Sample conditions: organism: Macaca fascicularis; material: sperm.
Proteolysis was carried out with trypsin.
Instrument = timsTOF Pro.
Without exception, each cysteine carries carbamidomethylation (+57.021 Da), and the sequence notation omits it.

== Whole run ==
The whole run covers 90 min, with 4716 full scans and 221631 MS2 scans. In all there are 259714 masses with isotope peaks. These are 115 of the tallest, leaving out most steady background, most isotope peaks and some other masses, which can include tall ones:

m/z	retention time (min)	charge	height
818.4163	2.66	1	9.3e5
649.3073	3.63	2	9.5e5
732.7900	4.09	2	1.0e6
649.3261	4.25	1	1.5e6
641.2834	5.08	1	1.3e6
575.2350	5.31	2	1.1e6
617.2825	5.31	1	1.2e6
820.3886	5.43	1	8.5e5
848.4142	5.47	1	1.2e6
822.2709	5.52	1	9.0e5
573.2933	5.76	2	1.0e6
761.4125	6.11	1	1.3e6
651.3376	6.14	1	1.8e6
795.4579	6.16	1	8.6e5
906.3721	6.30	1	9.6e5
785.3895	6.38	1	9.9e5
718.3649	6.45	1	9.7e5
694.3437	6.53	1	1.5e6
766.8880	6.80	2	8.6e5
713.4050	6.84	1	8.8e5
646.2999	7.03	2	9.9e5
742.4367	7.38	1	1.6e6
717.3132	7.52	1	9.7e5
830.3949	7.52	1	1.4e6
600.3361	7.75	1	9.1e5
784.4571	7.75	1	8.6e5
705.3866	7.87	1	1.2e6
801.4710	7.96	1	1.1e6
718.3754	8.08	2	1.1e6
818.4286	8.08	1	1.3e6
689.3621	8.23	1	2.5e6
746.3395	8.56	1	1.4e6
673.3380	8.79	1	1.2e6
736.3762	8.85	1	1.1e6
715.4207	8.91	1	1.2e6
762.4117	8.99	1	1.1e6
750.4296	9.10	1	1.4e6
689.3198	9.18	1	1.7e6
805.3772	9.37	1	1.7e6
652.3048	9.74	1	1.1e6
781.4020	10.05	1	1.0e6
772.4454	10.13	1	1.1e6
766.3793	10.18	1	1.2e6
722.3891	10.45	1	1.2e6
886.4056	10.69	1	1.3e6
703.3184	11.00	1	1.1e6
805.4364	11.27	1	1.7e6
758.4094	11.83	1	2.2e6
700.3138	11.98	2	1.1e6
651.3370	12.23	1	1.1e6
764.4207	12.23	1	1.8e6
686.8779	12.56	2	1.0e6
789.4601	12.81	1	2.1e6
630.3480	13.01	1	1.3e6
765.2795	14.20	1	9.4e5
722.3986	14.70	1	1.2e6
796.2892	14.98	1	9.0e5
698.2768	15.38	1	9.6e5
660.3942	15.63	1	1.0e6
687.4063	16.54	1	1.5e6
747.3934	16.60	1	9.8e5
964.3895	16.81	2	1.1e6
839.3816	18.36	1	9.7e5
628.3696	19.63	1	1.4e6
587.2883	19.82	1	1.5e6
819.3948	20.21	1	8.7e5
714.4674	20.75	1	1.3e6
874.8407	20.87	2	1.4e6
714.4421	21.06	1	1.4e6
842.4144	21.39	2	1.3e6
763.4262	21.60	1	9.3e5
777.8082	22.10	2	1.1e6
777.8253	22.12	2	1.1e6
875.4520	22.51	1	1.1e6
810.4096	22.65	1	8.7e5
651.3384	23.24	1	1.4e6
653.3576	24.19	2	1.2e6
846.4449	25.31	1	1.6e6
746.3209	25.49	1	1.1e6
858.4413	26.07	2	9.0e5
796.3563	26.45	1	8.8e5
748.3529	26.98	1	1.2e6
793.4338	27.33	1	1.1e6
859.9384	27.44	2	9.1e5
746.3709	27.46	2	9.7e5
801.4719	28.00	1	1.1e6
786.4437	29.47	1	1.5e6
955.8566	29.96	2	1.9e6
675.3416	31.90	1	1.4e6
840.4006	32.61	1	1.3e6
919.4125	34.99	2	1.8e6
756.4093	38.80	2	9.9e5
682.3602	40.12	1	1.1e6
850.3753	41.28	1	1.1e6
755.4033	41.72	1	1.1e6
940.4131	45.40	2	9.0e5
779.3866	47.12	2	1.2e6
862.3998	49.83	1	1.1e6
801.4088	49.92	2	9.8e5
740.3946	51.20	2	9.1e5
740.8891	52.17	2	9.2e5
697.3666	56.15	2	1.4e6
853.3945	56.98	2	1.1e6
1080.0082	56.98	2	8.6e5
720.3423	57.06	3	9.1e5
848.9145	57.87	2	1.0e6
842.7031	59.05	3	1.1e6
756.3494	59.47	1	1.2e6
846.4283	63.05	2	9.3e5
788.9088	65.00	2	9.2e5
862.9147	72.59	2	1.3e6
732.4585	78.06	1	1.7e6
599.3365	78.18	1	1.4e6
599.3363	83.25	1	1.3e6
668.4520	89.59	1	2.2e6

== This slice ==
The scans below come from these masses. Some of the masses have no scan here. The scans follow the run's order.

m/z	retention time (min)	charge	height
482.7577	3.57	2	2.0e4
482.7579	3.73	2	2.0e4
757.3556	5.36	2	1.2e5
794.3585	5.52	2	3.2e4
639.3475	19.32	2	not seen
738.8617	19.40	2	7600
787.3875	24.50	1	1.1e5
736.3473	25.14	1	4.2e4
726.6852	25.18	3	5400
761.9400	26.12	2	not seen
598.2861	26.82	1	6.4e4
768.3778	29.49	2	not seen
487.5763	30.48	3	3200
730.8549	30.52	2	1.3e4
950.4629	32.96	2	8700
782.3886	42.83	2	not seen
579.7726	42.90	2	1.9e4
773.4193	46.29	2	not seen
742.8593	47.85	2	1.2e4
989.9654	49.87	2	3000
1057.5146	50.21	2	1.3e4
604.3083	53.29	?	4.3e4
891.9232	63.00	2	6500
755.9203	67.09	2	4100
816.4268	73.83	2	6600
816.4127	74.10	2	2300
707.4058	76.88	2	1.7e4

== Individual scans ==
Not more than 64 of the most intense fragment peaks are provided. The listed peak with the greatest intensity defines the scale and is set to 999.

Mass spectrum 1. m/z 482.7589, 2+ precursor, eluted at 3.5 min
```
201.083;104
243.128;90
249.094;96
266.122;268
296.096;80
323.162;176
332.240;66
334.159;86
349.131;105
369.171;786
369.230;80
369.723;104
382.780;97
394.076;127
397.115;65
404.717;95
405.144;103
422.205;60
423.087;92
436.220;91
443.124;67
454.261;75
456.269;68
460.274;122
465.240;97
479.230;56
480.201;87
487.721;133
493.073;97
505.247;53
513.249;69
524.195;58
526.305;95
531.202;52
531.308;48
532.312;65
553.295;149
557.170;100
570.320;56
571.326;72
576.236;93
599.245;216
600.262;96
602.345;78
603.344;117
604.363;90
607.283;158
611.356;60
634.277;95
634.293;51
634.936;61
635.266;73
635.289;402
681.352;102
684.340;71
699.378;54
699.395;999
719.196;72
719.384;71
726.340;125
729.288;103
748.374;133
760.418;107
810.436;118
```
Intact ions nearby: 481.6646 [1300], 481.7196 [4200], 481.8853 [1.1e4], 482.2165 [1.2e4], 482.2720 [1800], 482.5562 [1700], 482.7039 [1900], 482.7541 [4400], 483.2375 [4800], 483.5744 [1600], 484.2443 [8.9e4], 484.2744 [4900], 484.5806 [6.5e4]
Candidate: HQPAAEIAK
Confidence: very strong, 99%
Matched peaks:
y(7) 699.395
int PAAE 369.171
b(2) 266.122
int PAAEIA 553.295
y(4) 460.274
b(2)-NH3 249.094
y(6) 602.345
b(5) 505.247
b(6) 634.293
y(5) 531.308

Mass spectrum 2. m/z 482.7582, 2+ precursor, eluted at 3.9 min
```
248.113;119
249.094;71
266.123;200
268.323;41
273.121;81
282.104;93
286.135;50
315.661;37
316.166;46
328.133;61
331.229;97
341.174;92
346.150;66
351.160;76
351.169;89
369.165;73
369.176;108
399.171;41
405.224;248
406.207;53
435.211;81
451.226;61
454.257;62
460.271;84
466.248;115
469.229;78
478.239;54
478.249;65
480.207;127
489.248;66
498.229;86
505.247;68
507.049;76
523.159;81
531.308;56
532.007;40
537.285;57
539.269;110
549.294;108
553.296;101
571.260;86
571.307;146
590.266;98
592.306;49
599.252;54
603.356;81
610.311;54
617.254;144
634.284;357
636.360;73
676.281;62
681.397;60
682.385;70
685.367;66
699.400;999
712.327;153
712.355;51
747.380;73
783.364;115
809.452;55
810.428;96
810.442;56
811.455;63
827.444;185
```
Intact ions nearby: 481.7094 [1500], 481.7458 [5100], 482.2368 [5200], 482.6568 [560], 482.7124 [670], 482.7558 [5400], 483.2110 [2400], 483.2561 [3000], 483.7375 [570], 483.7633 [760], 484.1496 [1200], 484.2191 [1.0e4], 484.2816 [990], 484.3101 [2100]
Same precursor as scan 1 and at about the same time. The peaks in common include scan 1's b(2), b(5), b(6), y(4), y(5) and y(7).
Candidate: HQPAAEIAK
Confidence: very strong, 99%
Matched peaks:
y(7) 699.400
b(6) 634.284
y(8)-H2O++ 405.224
b(2) 266.123
y(8) 827.444
b(6)-NH3 617.254
b(2)-H2O 248.113
int PAAE 369.176
int PAAEIA 553.296
y(3) 331.229
y(4) 460.271
b(7) 747.380
b(2)-NH3 249.094
y(7)-NH3 682.385
b(5) 505.247
b(3)-NH3 346.150
y(7)-H2O 681.397
y(5) 531.308
y(8)-NH3 810.442
y(8)-H2O 809.452

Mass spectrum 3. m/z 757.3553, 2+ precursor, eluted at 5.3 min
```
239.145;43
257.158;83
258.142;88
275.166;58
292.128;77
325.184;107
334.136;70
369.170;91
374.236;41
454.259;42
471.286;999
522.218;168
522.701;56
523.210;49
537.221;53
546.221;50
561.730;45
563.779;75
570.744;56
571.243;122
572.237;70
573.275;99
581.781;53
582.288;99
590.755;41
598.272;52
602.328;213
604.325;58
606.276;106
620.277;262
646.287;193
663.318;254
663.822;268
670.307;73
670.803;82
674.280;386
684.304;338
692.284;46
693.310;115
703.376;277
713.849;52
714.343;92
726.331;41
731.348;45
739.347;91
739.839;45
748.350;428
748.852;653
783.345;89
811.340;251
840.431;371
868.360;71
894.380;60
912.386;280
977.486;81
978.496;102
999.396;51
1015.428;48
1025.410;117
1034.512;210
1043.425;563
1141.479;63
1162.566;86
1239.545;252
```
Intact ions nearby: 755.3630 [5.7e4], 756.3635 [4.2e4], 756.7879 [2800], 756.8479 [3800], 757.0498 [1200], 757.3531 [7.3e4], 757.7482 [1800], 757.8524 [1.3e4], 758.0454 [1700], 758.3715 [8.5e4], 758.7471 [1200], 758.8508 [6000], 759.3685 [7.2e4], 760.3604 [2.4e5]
Candidate: STYQGHHTMPVQK
Confidence: very strong, 99%
Matched peaks:
y(4) 471.286
prec-NH3++ 748.852
b(9) 1043.425
prec-H2O++ 748.350
b(6) 674.280
y(7) 840.431
b(12)++ 684.304
b(8) 912.386
y(6) 703.376
y(11)++ M+1 663.822
b(11)++ 620.277
y(11)++ 663.318
b(11) 1239.545
b(7) 811.340
y(5) 602.328
y(9) 1034.512
a(6) 646.287
b(9)++ 522.218
b(9)-H2O 1025.410
int PVQ 325.184
y(10)-NH3++ 573.275
a(7) 783.345
y(2)-NH3 258.142
y(10) 1162.566
y(2)-H2O 257.158
y(8) 977.486
int YQ 292.128
b(3)-H2O 334.136
b(8)-H2O 894.380
y(2) 275.166
b(10)++ 570.744
y(10)++ 581.781
b(5) 537.221
y(12)++ 713.849
a(9) 1015.428
b(10)-H2O++ 561.730
y(4)-NH3 454.259
y(3) 374.236

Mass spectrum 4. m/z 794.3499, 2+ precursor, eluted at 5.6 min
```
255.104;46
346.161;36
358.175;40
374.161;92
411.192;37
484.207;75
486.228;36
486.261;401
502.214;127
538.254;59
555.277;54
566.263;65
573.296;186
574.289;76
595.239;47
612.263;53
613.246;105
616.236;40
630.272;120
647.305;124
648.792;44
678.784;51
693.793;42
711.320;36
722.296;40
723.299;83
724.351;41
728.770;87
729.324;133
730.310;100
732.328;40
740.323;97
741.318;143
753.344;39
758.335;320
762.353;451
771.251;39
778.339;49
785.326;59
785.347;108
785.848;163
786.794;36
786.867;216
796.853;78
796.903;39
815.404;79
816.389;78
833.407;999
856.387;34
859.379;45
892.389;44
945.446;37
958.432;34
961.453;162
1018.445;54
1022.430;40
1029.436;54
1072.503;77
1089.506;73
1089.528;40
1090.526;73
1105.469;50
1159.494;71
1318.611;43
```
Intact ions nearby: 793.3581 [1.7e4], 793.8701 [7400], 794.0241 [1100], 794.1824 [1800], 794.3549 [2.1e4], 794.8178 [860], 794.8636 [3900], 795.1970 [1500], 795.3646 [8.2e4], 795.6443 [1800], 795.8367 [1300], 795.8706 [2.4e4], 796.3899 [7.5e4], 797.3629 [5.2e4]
Candidate: LNNSHYYHM(+15.99)AHGK
Confidence: moderate, 70%
Matched peaks:
prec-CH4SO++ 762.353
prec-NH3++ 785.848
b(6) 729.324
prec-H2O++ 785.347
y(9) 1159.494
b(5) 566.263
b(8) 1029.436
y(7) 859.379
b(7) 892.389
y(8) 1022.430
b(4)-H2O 411.192
b(6)-H2O 711.320

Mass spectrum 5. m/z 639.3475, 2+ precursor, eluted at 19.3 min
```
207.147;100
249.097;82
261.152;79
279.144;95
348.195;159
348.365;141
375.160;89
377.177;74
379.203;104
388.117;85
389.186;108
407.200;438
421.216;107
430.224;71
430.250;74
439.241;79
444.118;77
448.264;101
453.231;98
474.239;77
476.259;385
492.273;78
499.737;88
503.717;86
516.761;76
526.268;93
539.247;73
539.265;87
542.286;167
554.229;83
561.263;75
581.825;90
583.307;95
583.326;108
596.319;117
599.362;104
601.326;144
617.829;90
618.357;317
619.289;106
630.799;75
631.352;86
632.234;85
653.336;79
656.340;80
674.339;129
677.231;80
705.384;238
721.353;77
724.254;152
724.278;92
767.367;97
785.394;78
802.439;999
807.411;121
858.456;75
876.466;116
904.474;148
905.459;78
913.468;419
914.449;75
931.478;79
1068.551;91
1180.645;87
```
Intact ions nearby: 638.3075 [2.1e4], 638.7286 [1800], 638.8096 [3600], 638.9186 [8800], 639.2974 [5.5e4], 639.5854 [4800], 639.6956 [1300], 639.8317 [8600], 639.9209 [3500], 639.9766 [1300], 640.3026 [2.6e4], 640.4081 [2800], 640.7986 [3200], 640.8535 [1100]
Candidate: PLHQPSPFLNK
Confidence: very strong, 99%
Matched peaks:
y(7) 802.439
y(8)-NH3 913.468
b(4) 476.259
y(5) 618.357
y(6) 705.384
b(3) 348.195
b(8) 904.474
y(5)-NH3 601.326
a(8) 876.466
b(7)++ 379.203
a(4) 448.264
y(10)-H2O++ 581.825
y(10) 1180.645
int PSPFLN 656.340
y(2) 261.152

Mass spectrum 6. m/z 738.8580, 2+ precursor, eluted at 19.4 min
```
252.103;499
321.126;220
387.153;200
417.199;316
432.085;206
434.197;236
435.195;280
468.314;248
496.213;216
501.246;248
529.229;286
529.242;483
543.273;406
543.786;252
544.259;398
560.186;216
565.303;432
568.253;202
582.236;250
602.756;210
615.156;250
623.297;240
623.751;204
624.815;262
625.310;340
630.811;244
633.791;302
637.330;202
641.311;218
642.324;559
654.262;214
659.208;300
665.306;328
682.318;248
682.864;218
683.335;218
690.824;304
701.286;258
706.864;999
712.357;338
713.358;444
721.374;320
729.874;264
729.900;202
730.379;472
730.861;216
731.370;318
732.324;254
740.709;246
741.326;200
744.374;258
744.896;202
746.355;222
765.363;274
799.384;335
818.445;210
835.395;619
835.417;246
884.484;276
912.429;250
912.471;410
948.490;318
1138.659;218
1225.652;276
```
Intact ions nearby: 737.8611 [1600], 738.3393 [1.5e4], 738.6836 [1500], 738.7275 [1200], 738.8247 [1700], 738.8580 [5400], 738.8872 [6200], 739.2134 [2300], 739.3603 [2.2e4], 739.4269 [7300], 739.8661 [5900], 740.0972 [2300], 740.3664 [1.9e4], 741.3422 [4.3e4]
Candidate: LDYHIAVQNM(+15.99)TR
Confidence: very strong, 99%
Matched peaks:
prec-CH4SO++ 706.864
b(5) 642.324
b(4) 529.242
b(6) 713.358
y(9)++ 543.273
y(5) 665.306
y(8) 948.490
prec-H2O++ 729.874
y(10)++ 624.815
a(4) 501.246
y(11)++ 682.318
y(7) 835.417
y(6)-H2O 746.355

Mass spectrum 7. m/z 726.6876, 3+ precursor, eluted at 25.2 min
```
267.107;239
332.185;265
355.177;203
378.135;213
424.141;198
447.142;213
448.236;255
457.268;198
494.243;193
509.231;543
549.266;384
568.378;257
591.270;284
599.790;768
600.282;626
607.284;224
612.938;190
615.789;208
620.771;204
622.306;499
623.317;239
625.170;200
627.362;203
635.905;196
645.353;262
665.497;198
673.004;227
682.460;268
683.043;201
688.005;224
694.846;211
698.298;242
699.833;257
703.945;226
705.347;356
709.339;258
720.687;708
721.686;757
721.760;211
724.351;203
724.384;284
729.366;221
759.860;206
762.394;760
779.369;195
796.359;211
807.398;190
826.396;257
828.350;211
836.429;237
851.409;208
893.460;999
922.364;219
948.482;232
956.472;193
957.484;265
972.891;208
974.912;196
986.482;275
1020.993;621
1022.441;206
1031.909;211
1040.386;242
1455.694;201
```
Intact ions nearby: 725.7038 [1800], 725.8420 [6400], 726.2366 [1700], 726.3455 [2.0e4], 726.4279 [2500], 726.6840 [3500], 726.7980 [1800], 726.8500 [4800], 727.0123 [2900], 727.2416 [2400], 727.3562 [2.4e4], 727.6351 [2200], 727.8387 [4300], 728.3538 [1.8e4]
Candidate: HEELITLGSPDSHTISEGQK
Confidence: strong, 90%
Matched peaks:
b(8) 893.460
y(11)++ 599.790
y(7) 762.394
prec-H2O+++ 720.687
y(19)++ 1020.993
b(4) 509.231
b(5) 622.306
b(6)-H2O 705.347
y(11)-NH3++ 591.270
y(9) 986.482
y(3) 332.185
b(13)-H2O++ 699.833
y(16)-H2O++ 826.396
b(2) 267.107
b(7) 836.429
b(3)-H2O 378.135
y(14) 1455.694
y(18)++ 956.472

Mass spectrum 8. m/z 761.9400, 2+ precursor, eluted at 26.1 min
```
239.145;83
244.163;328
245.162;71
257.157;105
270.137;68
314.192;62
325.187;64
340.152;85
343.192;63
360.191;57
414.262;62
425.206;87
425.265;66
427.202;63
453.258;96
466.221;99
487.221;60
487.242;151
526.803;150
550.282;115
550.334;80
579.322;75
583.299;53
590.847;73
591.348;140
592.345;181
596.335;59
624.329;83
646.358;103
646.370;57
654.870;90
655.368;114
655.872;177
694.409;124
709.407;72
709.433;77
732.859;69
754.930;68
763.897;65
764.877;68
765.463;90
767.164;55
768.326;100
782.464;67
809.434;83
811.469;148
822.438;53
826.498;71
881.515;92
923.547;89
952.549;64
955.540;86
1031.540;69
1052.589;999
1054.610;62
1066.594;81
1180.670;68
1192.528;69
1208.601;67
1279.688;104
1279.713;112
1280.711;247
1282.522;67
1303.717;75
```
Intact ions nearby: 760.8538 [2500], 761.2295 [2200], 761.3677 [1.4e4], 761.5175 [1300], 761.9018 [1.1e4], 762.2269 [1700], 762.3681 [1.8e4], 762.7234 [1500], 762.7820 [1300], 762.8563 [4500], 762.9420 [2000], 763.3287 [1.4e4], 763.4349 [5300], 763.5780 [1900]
Candidate: TIQKPEIILQDPK
Confidence: very strong, 99%
Matched peaks:
y(9) 1052.589
y(2) 244.163
y(11)++ M+2 655.872
y(4) 487.242
y(9)++ 526.803
int PEIILQ 694.409
y(11)++ M+1 655.368
b(11) 1279.713
y(11)++ 654.870
b(8) 923.547
y(8) 955.540
b(5)-H2O 550.334
y(10)++ 590.847
y(7) 826.498
y(10) 1180.670
b(3)-H2O 325.187
b(3) 343.192
y(11)-NH3++ 646.370
y(5)-NH3 583.299

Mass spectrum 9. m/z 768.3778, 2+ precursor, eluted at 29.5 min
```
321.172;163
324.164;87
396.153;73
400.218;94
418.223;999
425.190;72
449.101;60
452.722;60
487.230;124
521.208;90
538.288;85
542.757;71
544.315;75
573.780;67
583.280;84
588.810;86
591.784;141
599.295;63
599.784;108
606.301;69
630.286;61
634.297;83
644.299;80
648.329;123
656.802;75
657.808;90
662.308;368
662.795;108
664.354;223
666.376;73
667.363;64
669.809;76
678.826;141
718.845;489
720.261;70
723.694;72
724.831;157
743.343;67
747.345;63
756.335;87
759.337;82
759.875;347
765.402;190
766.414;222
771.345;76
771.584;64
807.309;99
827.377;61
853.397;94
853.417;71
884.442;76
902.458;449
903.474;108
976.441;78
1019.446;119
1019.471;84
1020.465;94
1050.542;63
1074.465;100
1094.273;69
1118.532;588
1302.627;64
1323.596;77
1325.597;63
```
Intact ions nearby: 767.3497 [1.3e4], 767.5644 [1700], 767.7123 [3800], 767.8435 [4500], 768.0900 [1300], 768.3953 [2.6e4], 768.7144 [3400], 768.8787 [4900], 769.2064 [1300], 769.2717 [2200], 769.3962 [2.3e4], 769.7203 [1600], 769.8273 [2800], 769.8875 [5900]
Candidate: VLCNFHTFVPSSK
Confidence: very strong, 99%
Matched peaks:
y(4) 418.223
b(9) 1118.532
y(12)++ 718.845
y(8) 902.458
y(11)++ 662.308
prec-NH3++ 759.875
y(6) 664.354
y(7) 765.402
y(3) 321.172
b(4) 487.230
b(10)-NH3++ 599.784
y(4)-H2O 400.218
y(6)-NH3++ 324.164
b(8) 1019.471
b(5) 634.297
y(11) 1323.596
y(8)-H2O 884.442
b(6) 771.345
a(5) 606.301
y(10)-NH3++ 573.780
b(11) 1302.627
b(10)-H2O++ 599.295

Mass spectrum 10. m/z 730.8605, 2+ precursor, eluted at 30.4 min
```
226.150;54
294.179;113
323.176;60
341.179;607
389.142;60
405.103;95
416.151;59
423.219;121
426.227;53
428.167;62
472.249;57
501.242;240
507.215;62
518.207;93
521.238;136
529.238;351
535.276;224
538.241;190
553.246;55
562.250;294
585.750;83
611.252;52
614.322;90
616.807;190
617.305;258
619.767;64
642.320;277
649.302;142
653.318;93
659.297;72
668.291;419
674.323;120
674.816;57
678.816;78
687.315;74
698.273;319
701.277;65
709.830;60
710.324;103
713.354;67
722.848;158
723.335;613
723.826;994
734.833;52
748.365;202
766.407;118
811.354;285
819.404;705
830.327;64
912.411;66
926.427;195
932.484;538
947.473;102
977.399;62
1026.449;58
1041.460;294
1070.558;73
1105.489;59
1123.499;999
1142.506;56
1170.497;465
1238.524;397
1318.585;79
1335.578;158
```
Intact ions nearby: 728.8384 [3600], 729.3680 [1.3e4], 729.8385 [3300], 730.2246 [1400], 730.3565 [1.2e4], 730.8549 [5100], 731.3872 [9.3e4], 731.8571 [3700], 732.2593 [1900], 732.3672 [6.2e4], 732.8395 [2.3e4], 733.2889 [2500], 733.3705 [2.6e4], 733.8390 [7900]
Compared with scan 6, the neutral mass is about 15.99 Da lighter. The peaks in common include scan 6's b(4), b(5) and b(6). Moved by the same mass, divided by the ion's charge: scan 6's y(5) to 649.302, y(7) to 819.404, y(8) to 932.484, y(9)++ to 535.276, y(10)++ to 616.807.
Candidate: LDYHIAVQNMTR
Confidence: very strong, 99%
Matched peaks:
y(7) 819.404
y(8) 932.484
b(4) 529.238
b(5) 642.320
y(10)++ M+1 617.305
a(4) 501.242
y(9)++ 535.276
y(6) 748.365
y(10)++ 616.807
y(5) 649.302
y(4) 521.238
y(11)++ 674.323
a(5) 614.322
b(6) 713.354
int DYH 416.151

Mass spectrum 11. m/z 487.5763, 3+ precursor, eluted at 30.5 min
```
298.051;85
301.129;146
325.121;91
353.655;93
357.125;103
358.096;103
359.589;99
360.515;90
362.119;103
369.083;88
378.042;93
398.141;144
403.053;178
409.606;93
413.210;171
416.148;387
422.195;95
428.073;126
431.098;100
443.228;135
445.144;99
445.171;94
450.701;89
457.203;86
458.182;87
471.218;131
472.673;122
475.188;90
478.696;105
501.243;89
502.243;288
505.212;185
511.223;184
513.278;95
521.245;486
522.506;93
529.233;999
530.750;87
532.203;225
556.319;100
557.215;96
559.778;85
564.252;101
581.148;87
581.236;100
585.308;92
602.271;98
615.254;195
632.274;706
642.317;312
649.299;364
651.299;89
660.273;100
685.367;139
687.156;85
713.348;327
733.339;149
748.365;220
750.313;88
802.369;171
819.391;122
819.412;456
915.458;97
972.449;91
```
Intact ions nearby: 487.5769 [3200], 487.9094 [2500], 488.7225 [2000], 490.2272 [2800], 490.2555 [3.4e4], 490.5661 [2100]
Same neutral mass as scan 10, at another charge and at about the same time. Recurring here: scan 10's b(4), b(5), b(6), y(4), y(5), y(6) and y(7).
Candidate: LDYHIAVQNMTR
Confidence: strong, 90%
Matched peaks:
b(4) 529.233
y(5)-NH3 632.274
y(4) 521.245
y(7) 819.412
int DYH 416.148
y(5) 649.299
b(6) 713.348
b(5) 642.317
y(6) 748.365
b(4)-H2O 511.223
int AVQN 413.210
y(7)-NH3 802.369
y(8)-NH3 915.458
int QNMT 475.188

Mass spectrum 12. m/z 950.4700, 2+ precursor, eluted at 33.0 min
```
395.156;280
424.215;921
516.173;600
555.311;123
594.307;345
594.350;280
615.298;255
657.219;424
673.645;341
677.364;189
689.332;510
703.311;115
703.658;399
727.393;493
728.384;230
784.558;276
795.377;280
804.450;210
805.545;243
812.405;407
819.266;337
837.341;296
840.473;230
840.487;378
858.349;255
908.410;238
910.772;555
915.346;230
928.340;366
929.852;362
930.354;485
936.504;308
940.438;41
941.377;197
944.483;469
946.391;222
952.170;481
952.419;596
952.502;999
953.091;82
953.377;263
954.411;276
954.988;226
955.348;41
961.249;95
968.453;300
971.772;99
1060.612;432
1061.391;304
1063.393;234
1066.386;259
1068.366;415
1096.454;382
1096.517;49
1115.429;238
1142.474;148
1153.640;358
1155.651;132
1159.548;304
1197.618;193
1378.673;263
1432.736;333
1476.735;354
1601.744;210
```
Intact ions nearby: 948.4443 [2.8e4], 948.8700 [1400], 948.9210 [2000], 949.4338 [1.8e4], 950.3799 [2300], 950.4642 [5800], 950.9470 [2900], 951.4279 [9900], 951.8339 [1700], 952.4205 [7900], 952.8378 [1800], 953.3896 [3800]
Candidate: unknown

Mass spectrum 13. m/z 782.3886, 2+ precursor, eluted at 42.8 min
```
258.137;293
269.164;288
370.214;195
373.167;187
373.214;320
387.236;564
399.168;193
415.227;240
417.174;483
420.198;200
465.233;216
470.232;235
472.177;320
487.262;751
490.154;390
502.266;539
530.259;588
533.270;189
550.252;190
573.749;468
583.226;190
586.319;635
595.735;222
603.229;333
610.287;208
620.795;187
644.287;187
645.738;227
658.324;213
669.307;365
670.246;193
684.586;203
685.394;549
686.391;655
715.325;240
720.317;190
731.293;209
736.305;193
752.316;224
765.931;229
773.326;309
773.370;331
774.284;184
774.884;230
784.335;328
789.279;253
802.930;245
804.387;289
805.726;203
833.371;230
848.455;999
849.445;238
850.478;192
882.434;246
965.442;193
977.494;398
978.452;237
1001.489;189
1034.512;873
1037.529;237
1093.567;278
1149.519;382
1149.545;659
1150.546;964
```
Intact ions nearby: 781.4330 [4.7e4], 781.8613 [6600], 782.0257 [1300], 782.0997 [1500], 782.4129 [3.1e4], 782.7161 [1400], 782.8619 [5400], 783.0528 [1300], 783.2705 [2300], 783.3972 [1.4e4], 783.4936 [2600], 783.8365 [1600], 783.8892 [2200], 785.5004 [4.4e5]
Candidate: IGMIDGEYVVNPTR
Confidence: very strong, 99%
Matched peaks:
y(7) 848.455
y(9) 1034.512
y(4) 487.262
y(10) 1149.545
y(5) 586.319
b(5) 530.259
y(6) 685.394
a(5) 502.266
int GMID 417.174
y(8) 977.494
y(3) 373.214
b(9) 978.452
y(4)-NH3 470.232

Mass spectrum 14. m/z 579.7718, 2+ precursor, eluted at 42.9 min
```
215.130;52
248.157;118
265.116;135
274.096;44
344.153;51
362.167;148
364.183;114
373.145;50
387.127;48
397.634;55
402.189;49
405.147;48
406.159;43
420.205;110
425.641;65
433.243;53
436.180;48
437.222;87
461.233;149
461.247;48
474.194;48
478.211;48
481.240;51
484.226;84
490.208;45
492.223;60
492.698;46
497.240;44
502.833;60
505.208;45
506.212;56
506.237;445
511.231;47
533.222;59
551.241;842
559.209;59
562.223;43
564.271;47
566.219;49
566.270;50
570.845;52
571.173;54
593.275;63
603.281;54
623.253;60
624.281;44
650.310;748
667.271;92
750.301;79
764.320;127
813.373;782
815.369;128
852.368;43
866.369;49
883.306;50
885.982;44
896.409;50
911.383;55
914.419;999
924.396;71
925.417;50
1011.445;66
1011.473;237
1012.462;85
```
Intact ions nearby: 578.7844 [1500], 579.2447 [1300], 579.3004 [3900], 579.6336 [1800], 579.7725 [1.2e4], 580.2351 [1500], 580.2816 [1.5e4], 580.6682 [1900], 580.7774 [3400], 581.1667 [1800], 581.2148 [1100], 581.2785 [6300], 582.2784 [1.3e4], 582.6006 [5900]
Candidate: FPTYVMGDTK
Confidence: very strong, 99%
Matched peaks:
y(8) 914.419
y(5) 551.241
y(7) 813.373
y(6) 650.310
y(9)++ 506.237
y(9) 1011.473
int PTYV 461.233
int PTY 362.167
int TY 265.116
y(2) 248.157
int TYV 364.183
y(4) 420.205
b(8) 911.383
y(8)-H2O 896.409
y(4)-H2O 402.189
y(9)-H2O++ 497.240

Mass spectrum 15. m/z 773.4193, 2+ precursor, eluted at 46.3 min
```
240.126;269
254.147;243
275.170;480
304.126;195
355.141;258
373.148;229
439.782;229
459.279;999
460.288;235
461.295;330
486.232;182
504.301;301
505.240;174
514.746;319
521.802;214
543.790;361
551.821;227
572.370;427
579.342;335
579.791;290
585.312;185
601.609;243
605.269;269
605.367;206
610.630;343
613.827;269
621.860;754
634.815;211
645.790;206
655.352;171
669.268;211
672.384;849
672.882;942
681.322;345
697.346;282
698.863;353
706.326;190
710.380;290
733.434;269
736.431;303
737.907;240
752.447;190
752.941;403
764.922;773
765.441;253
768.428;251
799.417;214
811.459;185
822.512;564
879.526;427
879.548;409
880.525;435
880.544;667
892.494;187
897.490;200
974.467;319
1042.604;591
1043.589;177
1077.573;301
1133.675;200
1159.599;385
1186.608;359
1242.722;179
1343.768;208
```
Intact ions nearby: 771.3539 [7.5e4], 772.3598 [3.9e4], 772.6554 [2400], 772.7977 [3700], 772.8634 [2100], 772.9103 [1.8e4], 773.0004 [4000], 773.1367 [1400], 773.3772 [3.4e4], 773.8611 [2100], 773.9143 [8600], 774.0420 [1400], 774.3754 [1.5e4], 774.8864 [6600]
Candidate: AMTSLYGHLLALQK
Confidence: very strong, 99%
Matched peaks:
y(12)++ M+1 672.882
y(12)++ 672.384
prec-NH3++ 764.922
y(11)++ 621.860
y(9) 1042.604
y(7) 822.512
y(2) 275.170
y(5) 572.370
y(8) 879.548
b(9) 974.467
b(11)++ 579.791
y(13)++ 737.907
b(4)-H2O 373.148
y(9)++ 521.802
y(12) 1343.768
b(3) 304.126
b(7)-H2O 706.326
b(5)-H2O 486.232
y(11) 1242.722

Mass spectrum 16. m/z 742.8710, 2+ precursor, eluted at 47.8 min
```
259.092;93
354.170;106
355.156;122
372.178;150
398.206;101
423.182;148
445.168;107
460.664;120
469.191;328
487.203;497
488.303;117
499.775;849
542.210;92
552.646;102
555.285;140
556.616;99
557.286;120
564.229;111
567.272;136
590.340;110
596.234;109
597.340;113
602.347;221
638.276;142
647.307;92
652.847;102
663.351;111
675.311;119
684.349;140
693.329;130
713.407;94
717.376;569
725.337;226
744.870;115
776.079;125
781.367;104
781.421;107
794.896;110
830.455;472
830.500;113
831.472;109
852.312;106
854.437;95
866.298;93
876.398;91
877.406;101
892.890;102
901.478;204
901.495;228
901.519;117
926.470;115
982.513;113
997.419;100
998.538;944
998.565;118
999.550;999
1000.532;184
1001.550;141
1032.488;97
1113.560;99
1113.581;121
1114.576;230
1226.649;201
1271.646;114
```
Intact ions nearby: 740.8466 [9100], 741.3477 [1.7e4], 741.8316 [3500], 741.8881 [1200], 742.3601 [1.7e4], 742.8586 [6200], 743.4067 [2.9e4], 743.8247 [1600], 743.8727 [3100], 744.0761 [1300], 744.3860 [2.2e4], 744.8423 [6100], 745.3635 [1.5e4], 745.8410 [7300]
Candidate: EELDPALDNVLEK
Confidence: very strong, 99%
Matched peaks:
y(9) M+1 999.550
y(9) 998.538
y(9)++ 499.775
y(6) 717.376
b(4) 487.203
y(7) 830.455
b(4)-H2O 469.191
y(8) 901.495
y(5) 602.347
y(11) 1226.649
b(3) 372.178
y(10) 1113.581
y(10)++ 557.286
y(4) 488.303
b(3)-H2O 354.170
b(2) 259.092

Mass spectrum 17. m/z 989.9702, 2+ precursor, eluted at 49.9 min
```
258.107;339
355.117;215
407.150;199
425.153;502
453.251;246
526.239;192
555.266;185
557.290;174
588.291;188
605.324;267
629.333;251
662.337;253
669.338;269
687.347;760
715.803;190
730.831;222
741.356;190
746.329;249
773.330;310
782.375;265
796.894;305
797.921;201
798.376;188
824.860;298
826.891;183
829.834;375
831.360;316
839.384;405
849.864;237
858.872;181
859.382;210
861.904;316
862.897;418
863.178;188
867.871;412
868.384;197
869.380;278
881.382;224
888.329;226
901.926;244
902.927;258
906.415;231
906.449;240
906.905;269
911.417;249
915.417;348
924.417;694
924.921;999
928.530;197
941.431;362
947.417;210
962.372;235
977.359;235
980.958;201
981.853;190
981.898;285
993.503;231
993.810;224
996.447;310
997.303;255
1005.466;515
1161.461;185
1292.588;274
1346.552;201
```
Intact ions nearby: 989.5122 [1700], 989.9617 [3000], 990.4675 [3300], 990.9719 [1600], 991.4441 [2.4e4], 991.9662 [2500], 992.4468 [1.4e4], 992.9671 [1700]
Candidate: EQEPEPKPDLEPEQ(+0.98)SLI
Confidence: very weak, 35%
Matched peaks:
b(16)++ M+1 924.921
y(6) 687.347
b(16)++ 924.417
b(15)++ 867.871
b(16)-H2O++ 915.417
b(2) 258.107
y(14)++ 796.894
b(11) 1292.588
y(6)-H2O 669.338
prec-H2O++ 980.958
y(7)-H2O 798.376
b(15)-H2O++ 858.872

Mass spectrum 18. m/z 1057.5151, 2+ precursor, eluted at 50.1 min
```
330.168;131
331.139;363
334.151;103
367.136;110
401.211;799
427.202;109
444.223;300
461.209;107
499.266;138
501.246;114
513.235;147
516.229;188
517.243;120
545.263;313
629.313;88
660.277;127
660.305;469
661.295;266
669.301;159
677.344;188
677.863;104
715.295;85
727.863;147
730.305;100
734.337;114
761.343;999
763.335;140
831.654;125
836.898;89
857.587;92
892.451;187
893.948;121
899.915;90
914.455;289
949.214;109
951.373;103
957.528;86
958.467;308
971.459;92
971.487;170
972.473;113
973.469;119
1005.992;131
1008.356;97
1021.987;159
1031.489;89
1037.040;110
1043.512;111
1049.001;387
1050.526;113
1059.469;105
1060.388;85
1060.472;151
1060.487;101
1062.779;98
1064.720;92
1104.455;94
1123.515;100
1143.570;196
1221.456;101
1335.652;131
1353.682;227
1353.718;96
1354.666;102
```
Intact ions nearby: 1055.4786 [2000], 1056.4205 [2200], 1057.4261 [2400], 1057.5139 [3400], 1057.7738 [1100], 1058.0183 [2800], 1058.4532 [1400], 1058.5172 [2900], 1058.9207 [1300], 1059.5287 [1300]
Candidate: AQMITDTPITQEGVLDPER
Confidence: very strong, 99%
Matched peaks:
b(7) 761.343
y(3) 401.211
b(6) 660.305
prec-NH3++ 1049.001
b(3) 331.139
b(5) 545.263
b(4) 444.223
y(8) 914.455
y(10) 1143.570
y(4) 516.229
y(12)++ 677.344
y(16)++ 892.451
b(9) 971.487
y(18)++ 1021.987
y(9)-NH3++ 513.235
y(13)++ 727.863
b(4)-NH3 427.202
y(12) 1353.718
y(5) 629.313

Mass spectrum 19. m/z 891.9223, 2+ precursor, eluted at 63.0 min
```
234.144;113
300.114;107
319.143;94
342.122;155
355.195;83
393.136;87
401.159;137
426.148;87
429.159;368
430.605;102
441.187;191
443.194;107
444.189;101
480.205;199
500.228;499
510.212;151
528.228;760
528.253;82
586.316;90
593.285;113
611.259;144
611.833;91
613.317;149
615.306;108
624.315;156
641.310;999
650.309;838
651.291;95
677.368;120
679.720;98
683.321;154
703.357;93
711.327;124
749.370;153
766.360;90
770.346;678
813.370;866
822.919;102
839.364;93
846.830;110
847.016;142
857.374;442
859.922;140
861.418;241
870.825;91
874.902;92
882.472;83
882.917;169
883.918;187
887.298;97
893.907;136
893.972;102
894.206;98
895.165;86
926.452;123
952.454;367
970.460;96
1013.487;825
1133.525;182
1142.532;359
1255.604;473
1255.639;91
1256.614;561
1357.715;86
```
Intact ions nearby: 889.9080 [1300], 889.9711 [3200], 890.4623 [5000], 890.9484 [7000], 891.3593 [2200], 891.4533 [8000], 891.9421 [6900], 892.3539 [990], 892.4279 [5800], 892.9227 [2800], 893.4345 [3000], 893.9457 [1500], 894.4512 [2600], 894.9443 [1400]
Candidate: SPDEVLESIYGLM(+15.99)EGK
Confidence: strong, 95%
Matched peaks:
b(6) 641.310
y(7) 813.370
y(6) 650.309
y(9) 1013.487
b(5) 528.228
b(7) 770.346
y(11) M+1 1256.614
a(5) 500.228
y(11) 1255.604
b(8) 857.374
b(4) 429.159
b(9)-H2O 952.454
y(10) 1142.532
y(4) 480.205
b(10) 1133.525
prec-H2O++ 882.917
y(7)-CH4SO 749.370
b(5)-H2O 510.212
prec-CH4SO++ 859.922
a(4) 401.159
y(8) 926.452
y(5) 593.285
b(3) 300.114
b(9) 970.460
b(8)-H2O 839.364
y(6)-CH4SO 586.316

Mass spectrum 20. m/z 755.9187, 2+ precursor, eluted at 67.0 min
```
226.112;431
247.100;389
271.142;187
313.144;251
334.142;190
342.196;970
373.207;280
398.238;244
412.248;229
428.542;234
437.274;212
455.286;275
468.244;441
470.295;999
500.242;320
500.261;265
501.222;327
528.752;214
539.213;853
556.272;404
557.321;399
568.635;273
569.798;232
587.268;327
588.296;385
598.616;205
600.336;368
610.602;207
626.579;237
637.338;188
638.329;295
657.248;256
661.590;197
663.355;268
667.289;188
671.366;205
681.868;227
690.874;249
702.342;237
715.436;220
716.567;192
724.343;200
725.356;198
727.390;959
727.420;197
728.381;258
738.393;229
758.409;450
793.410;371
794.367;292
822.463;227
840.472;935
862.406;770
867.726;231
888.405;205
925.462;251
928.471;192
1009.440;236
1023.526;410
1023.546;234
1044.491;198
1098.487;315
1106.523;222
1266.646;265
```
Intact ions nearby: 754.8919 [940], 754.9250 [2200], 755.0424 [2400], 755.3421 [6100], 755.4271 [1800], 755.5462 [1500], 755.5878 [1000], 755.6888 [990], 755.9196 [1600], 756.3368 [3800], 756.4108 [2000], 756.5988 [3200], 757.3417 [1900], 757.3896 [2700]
Candidate: EVILSGGAINSPQLL
Confidence: very strong, 99%
Matched peaks:
y(4) 470.295
b(3) 342.196
b(8) 727.390
b(9) 840.472
y(5) 557.321
b(4) 455.286
b(13) 1266.646
int SPQ 313.144
b(11)-H2O 1023.546
b(9)-H2O 822.463
b(4)-H2O 437.274
y(6) 671.366

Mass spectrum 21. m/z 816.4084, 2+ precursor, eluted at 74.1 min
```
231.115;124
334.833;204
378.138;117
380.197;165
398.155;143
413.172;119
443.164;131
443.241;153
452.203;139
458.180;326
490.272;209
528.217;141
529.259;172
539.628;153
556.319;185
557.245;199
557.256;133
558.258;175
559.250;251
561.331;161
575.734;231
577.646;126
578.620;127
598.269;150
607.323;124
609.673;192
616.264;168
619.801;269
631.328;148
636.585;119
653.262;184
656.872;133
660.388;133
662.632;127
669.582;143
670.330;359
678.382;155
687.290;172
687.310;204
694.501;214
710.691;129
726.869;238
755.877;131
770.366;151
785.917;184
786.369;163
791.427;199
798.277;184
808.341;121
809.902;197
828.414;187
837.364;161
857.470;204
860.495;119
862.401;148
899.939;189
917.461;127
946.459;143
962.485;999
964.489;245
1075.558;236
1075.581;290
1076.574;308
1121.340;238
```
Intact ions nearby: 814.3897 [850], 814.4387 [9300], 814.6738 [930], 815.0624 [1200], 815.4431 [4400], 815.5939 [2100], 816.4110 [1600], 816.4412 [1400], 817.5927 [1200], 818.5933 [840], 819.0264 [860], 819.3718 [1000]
Candidate: DLDNVLGNMGIELTK
Confidence: strong, 90%
Matched peaks:
y(9) 962.485
b(6) 670.330
b(4) 458.180
y(10) 1075.581
y(7) 791.427
a(5) 529.259
b(5) 557.256
y(6) 660.388

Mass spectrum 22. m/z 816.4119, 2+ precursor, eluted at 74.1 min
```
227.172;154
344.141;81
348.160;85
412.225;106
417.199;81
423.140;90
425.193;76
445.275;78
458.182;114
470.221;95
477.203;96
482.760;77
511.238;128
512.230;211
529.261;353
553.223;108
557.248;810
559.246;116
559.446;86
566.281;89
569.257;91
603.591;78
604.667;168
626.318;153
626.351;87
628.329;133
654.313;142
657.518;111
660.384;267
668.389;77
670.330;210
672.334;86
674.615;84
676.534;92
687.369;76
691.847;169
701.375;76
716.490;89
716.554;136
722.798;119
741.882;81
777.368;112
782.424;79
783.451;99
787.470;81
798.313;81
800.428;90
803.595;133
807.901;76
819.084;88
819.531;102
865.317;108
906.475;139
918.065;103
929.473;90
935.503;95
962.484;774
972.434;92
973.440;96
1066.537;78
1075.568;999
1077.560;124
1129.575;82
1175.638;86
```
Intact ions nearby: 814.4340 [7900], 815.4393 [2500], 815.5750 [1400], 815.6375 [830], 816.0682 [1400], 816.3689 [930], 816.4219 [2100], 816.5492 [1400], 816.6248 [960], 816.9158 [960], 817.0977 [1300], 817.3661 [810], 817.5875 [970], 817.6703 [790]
Same precursor as scan 21 and at about the same time. The peaks in common include scan 21's b(4), b(5), b(6), y(6), y(9) and y(10).
Candidate: DLDNVLGNMGIELTK
Confidence: strong, 90%
Matched peaks:
y(10) 1075.568
b(5) 557.248
y(9) 962.484
y(6) 660.384
b(6) 670.330
b(4) 458.182
b(9) M+1 973.440
b(9) 972.434
b(3) 344.141
prec-NH3++ 807.901

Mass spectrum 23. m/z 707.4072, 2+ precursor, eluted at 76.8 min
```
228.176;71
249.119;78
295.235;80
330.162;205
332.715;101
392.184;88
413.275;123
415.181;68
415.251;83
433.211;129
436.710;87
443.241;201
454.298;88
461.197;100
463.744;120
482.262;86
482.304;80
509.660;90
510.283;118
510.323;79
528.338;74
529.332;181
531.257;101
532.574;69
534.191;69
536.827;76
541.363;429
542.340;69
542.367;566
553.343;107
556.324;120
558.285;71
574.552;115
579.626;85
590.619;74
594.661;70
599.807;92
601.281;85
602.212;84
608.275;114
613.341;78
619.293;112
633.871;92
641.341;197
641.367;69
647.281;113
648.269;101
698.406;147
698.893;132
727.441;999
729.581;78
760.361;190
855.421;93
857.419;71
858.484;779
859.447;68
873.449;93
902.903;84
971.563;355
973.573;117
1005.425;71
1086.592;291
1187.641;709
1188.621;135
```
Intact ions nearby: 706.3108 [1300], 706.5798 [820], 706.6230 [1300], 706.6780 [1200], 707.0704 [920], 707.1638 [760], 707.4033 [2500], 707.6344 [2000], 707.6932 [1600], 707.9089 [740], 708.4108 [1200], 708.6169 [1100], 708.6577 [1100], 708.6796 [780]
Candidate: ILTDIMWPIIAK
Confidence: very strong, 99%
Matched peaks:
y(6) 727.441
y(7) 858.484
y(10) 1187.641
y(5) 541.363
y(8) 971.563
y(9) 1086.592
int LTD 330.162
b(4) 443.241
prec-H2O++ 698.406
prec-NH3++ 698.893
b(5) 556.324
b(7)-H2O 855.421
b(7) 873.449
a(4) 415.251

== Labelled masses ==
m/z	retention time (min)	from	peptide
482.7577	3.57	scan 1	HQPAAEIAK
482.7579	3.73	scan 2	HQPAAEIAK
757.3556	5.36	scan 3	STYQGHHTMPVQK
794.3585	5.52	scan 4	LNNSHYYHM(+15.99)AHGK (uncertain)
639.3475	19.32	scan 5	PLHQPSPFLNK
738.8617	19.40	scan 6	LDYHIAVQNM(+15.99)TR
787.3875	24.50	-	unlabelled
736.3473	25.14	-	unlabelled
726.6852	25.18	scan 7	HEELITLGSPDSHTISEGQK
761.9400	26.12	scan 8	TIQKPEIILQDPK
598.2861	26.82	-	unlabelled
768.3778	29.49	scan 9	VLCNFHTFVPSSK
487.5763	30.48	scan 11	LDYHIAVQNMTR
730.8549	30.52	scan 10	LDYHIAVQNMTR
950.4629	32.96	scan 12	unlabelled
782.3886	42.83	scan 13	IGMIDGEYVVNPTR
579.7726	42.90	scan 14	FPTYVMGDTK
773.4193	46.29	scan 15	AMTSLYGHLLALQK
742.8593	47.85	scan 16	EELDPALDNVLEK
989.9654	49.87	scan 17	EQEPEPKPDLEPEQ(+0.98)SLI (only a guess)
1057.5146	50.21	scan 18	AQMITDTPITQEGVLDPER
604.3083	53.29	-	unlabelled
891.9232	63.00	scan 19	SPDEVLESIYGLM(+15.99)EGK
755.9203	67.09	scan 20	EVILSGGAINSPQLL
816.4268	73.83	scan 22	DLDNVLGNMGIELTK
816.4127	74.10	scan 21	DLDNVLGNMGIELTK
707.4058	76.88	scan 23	ILTDIMWPIIAK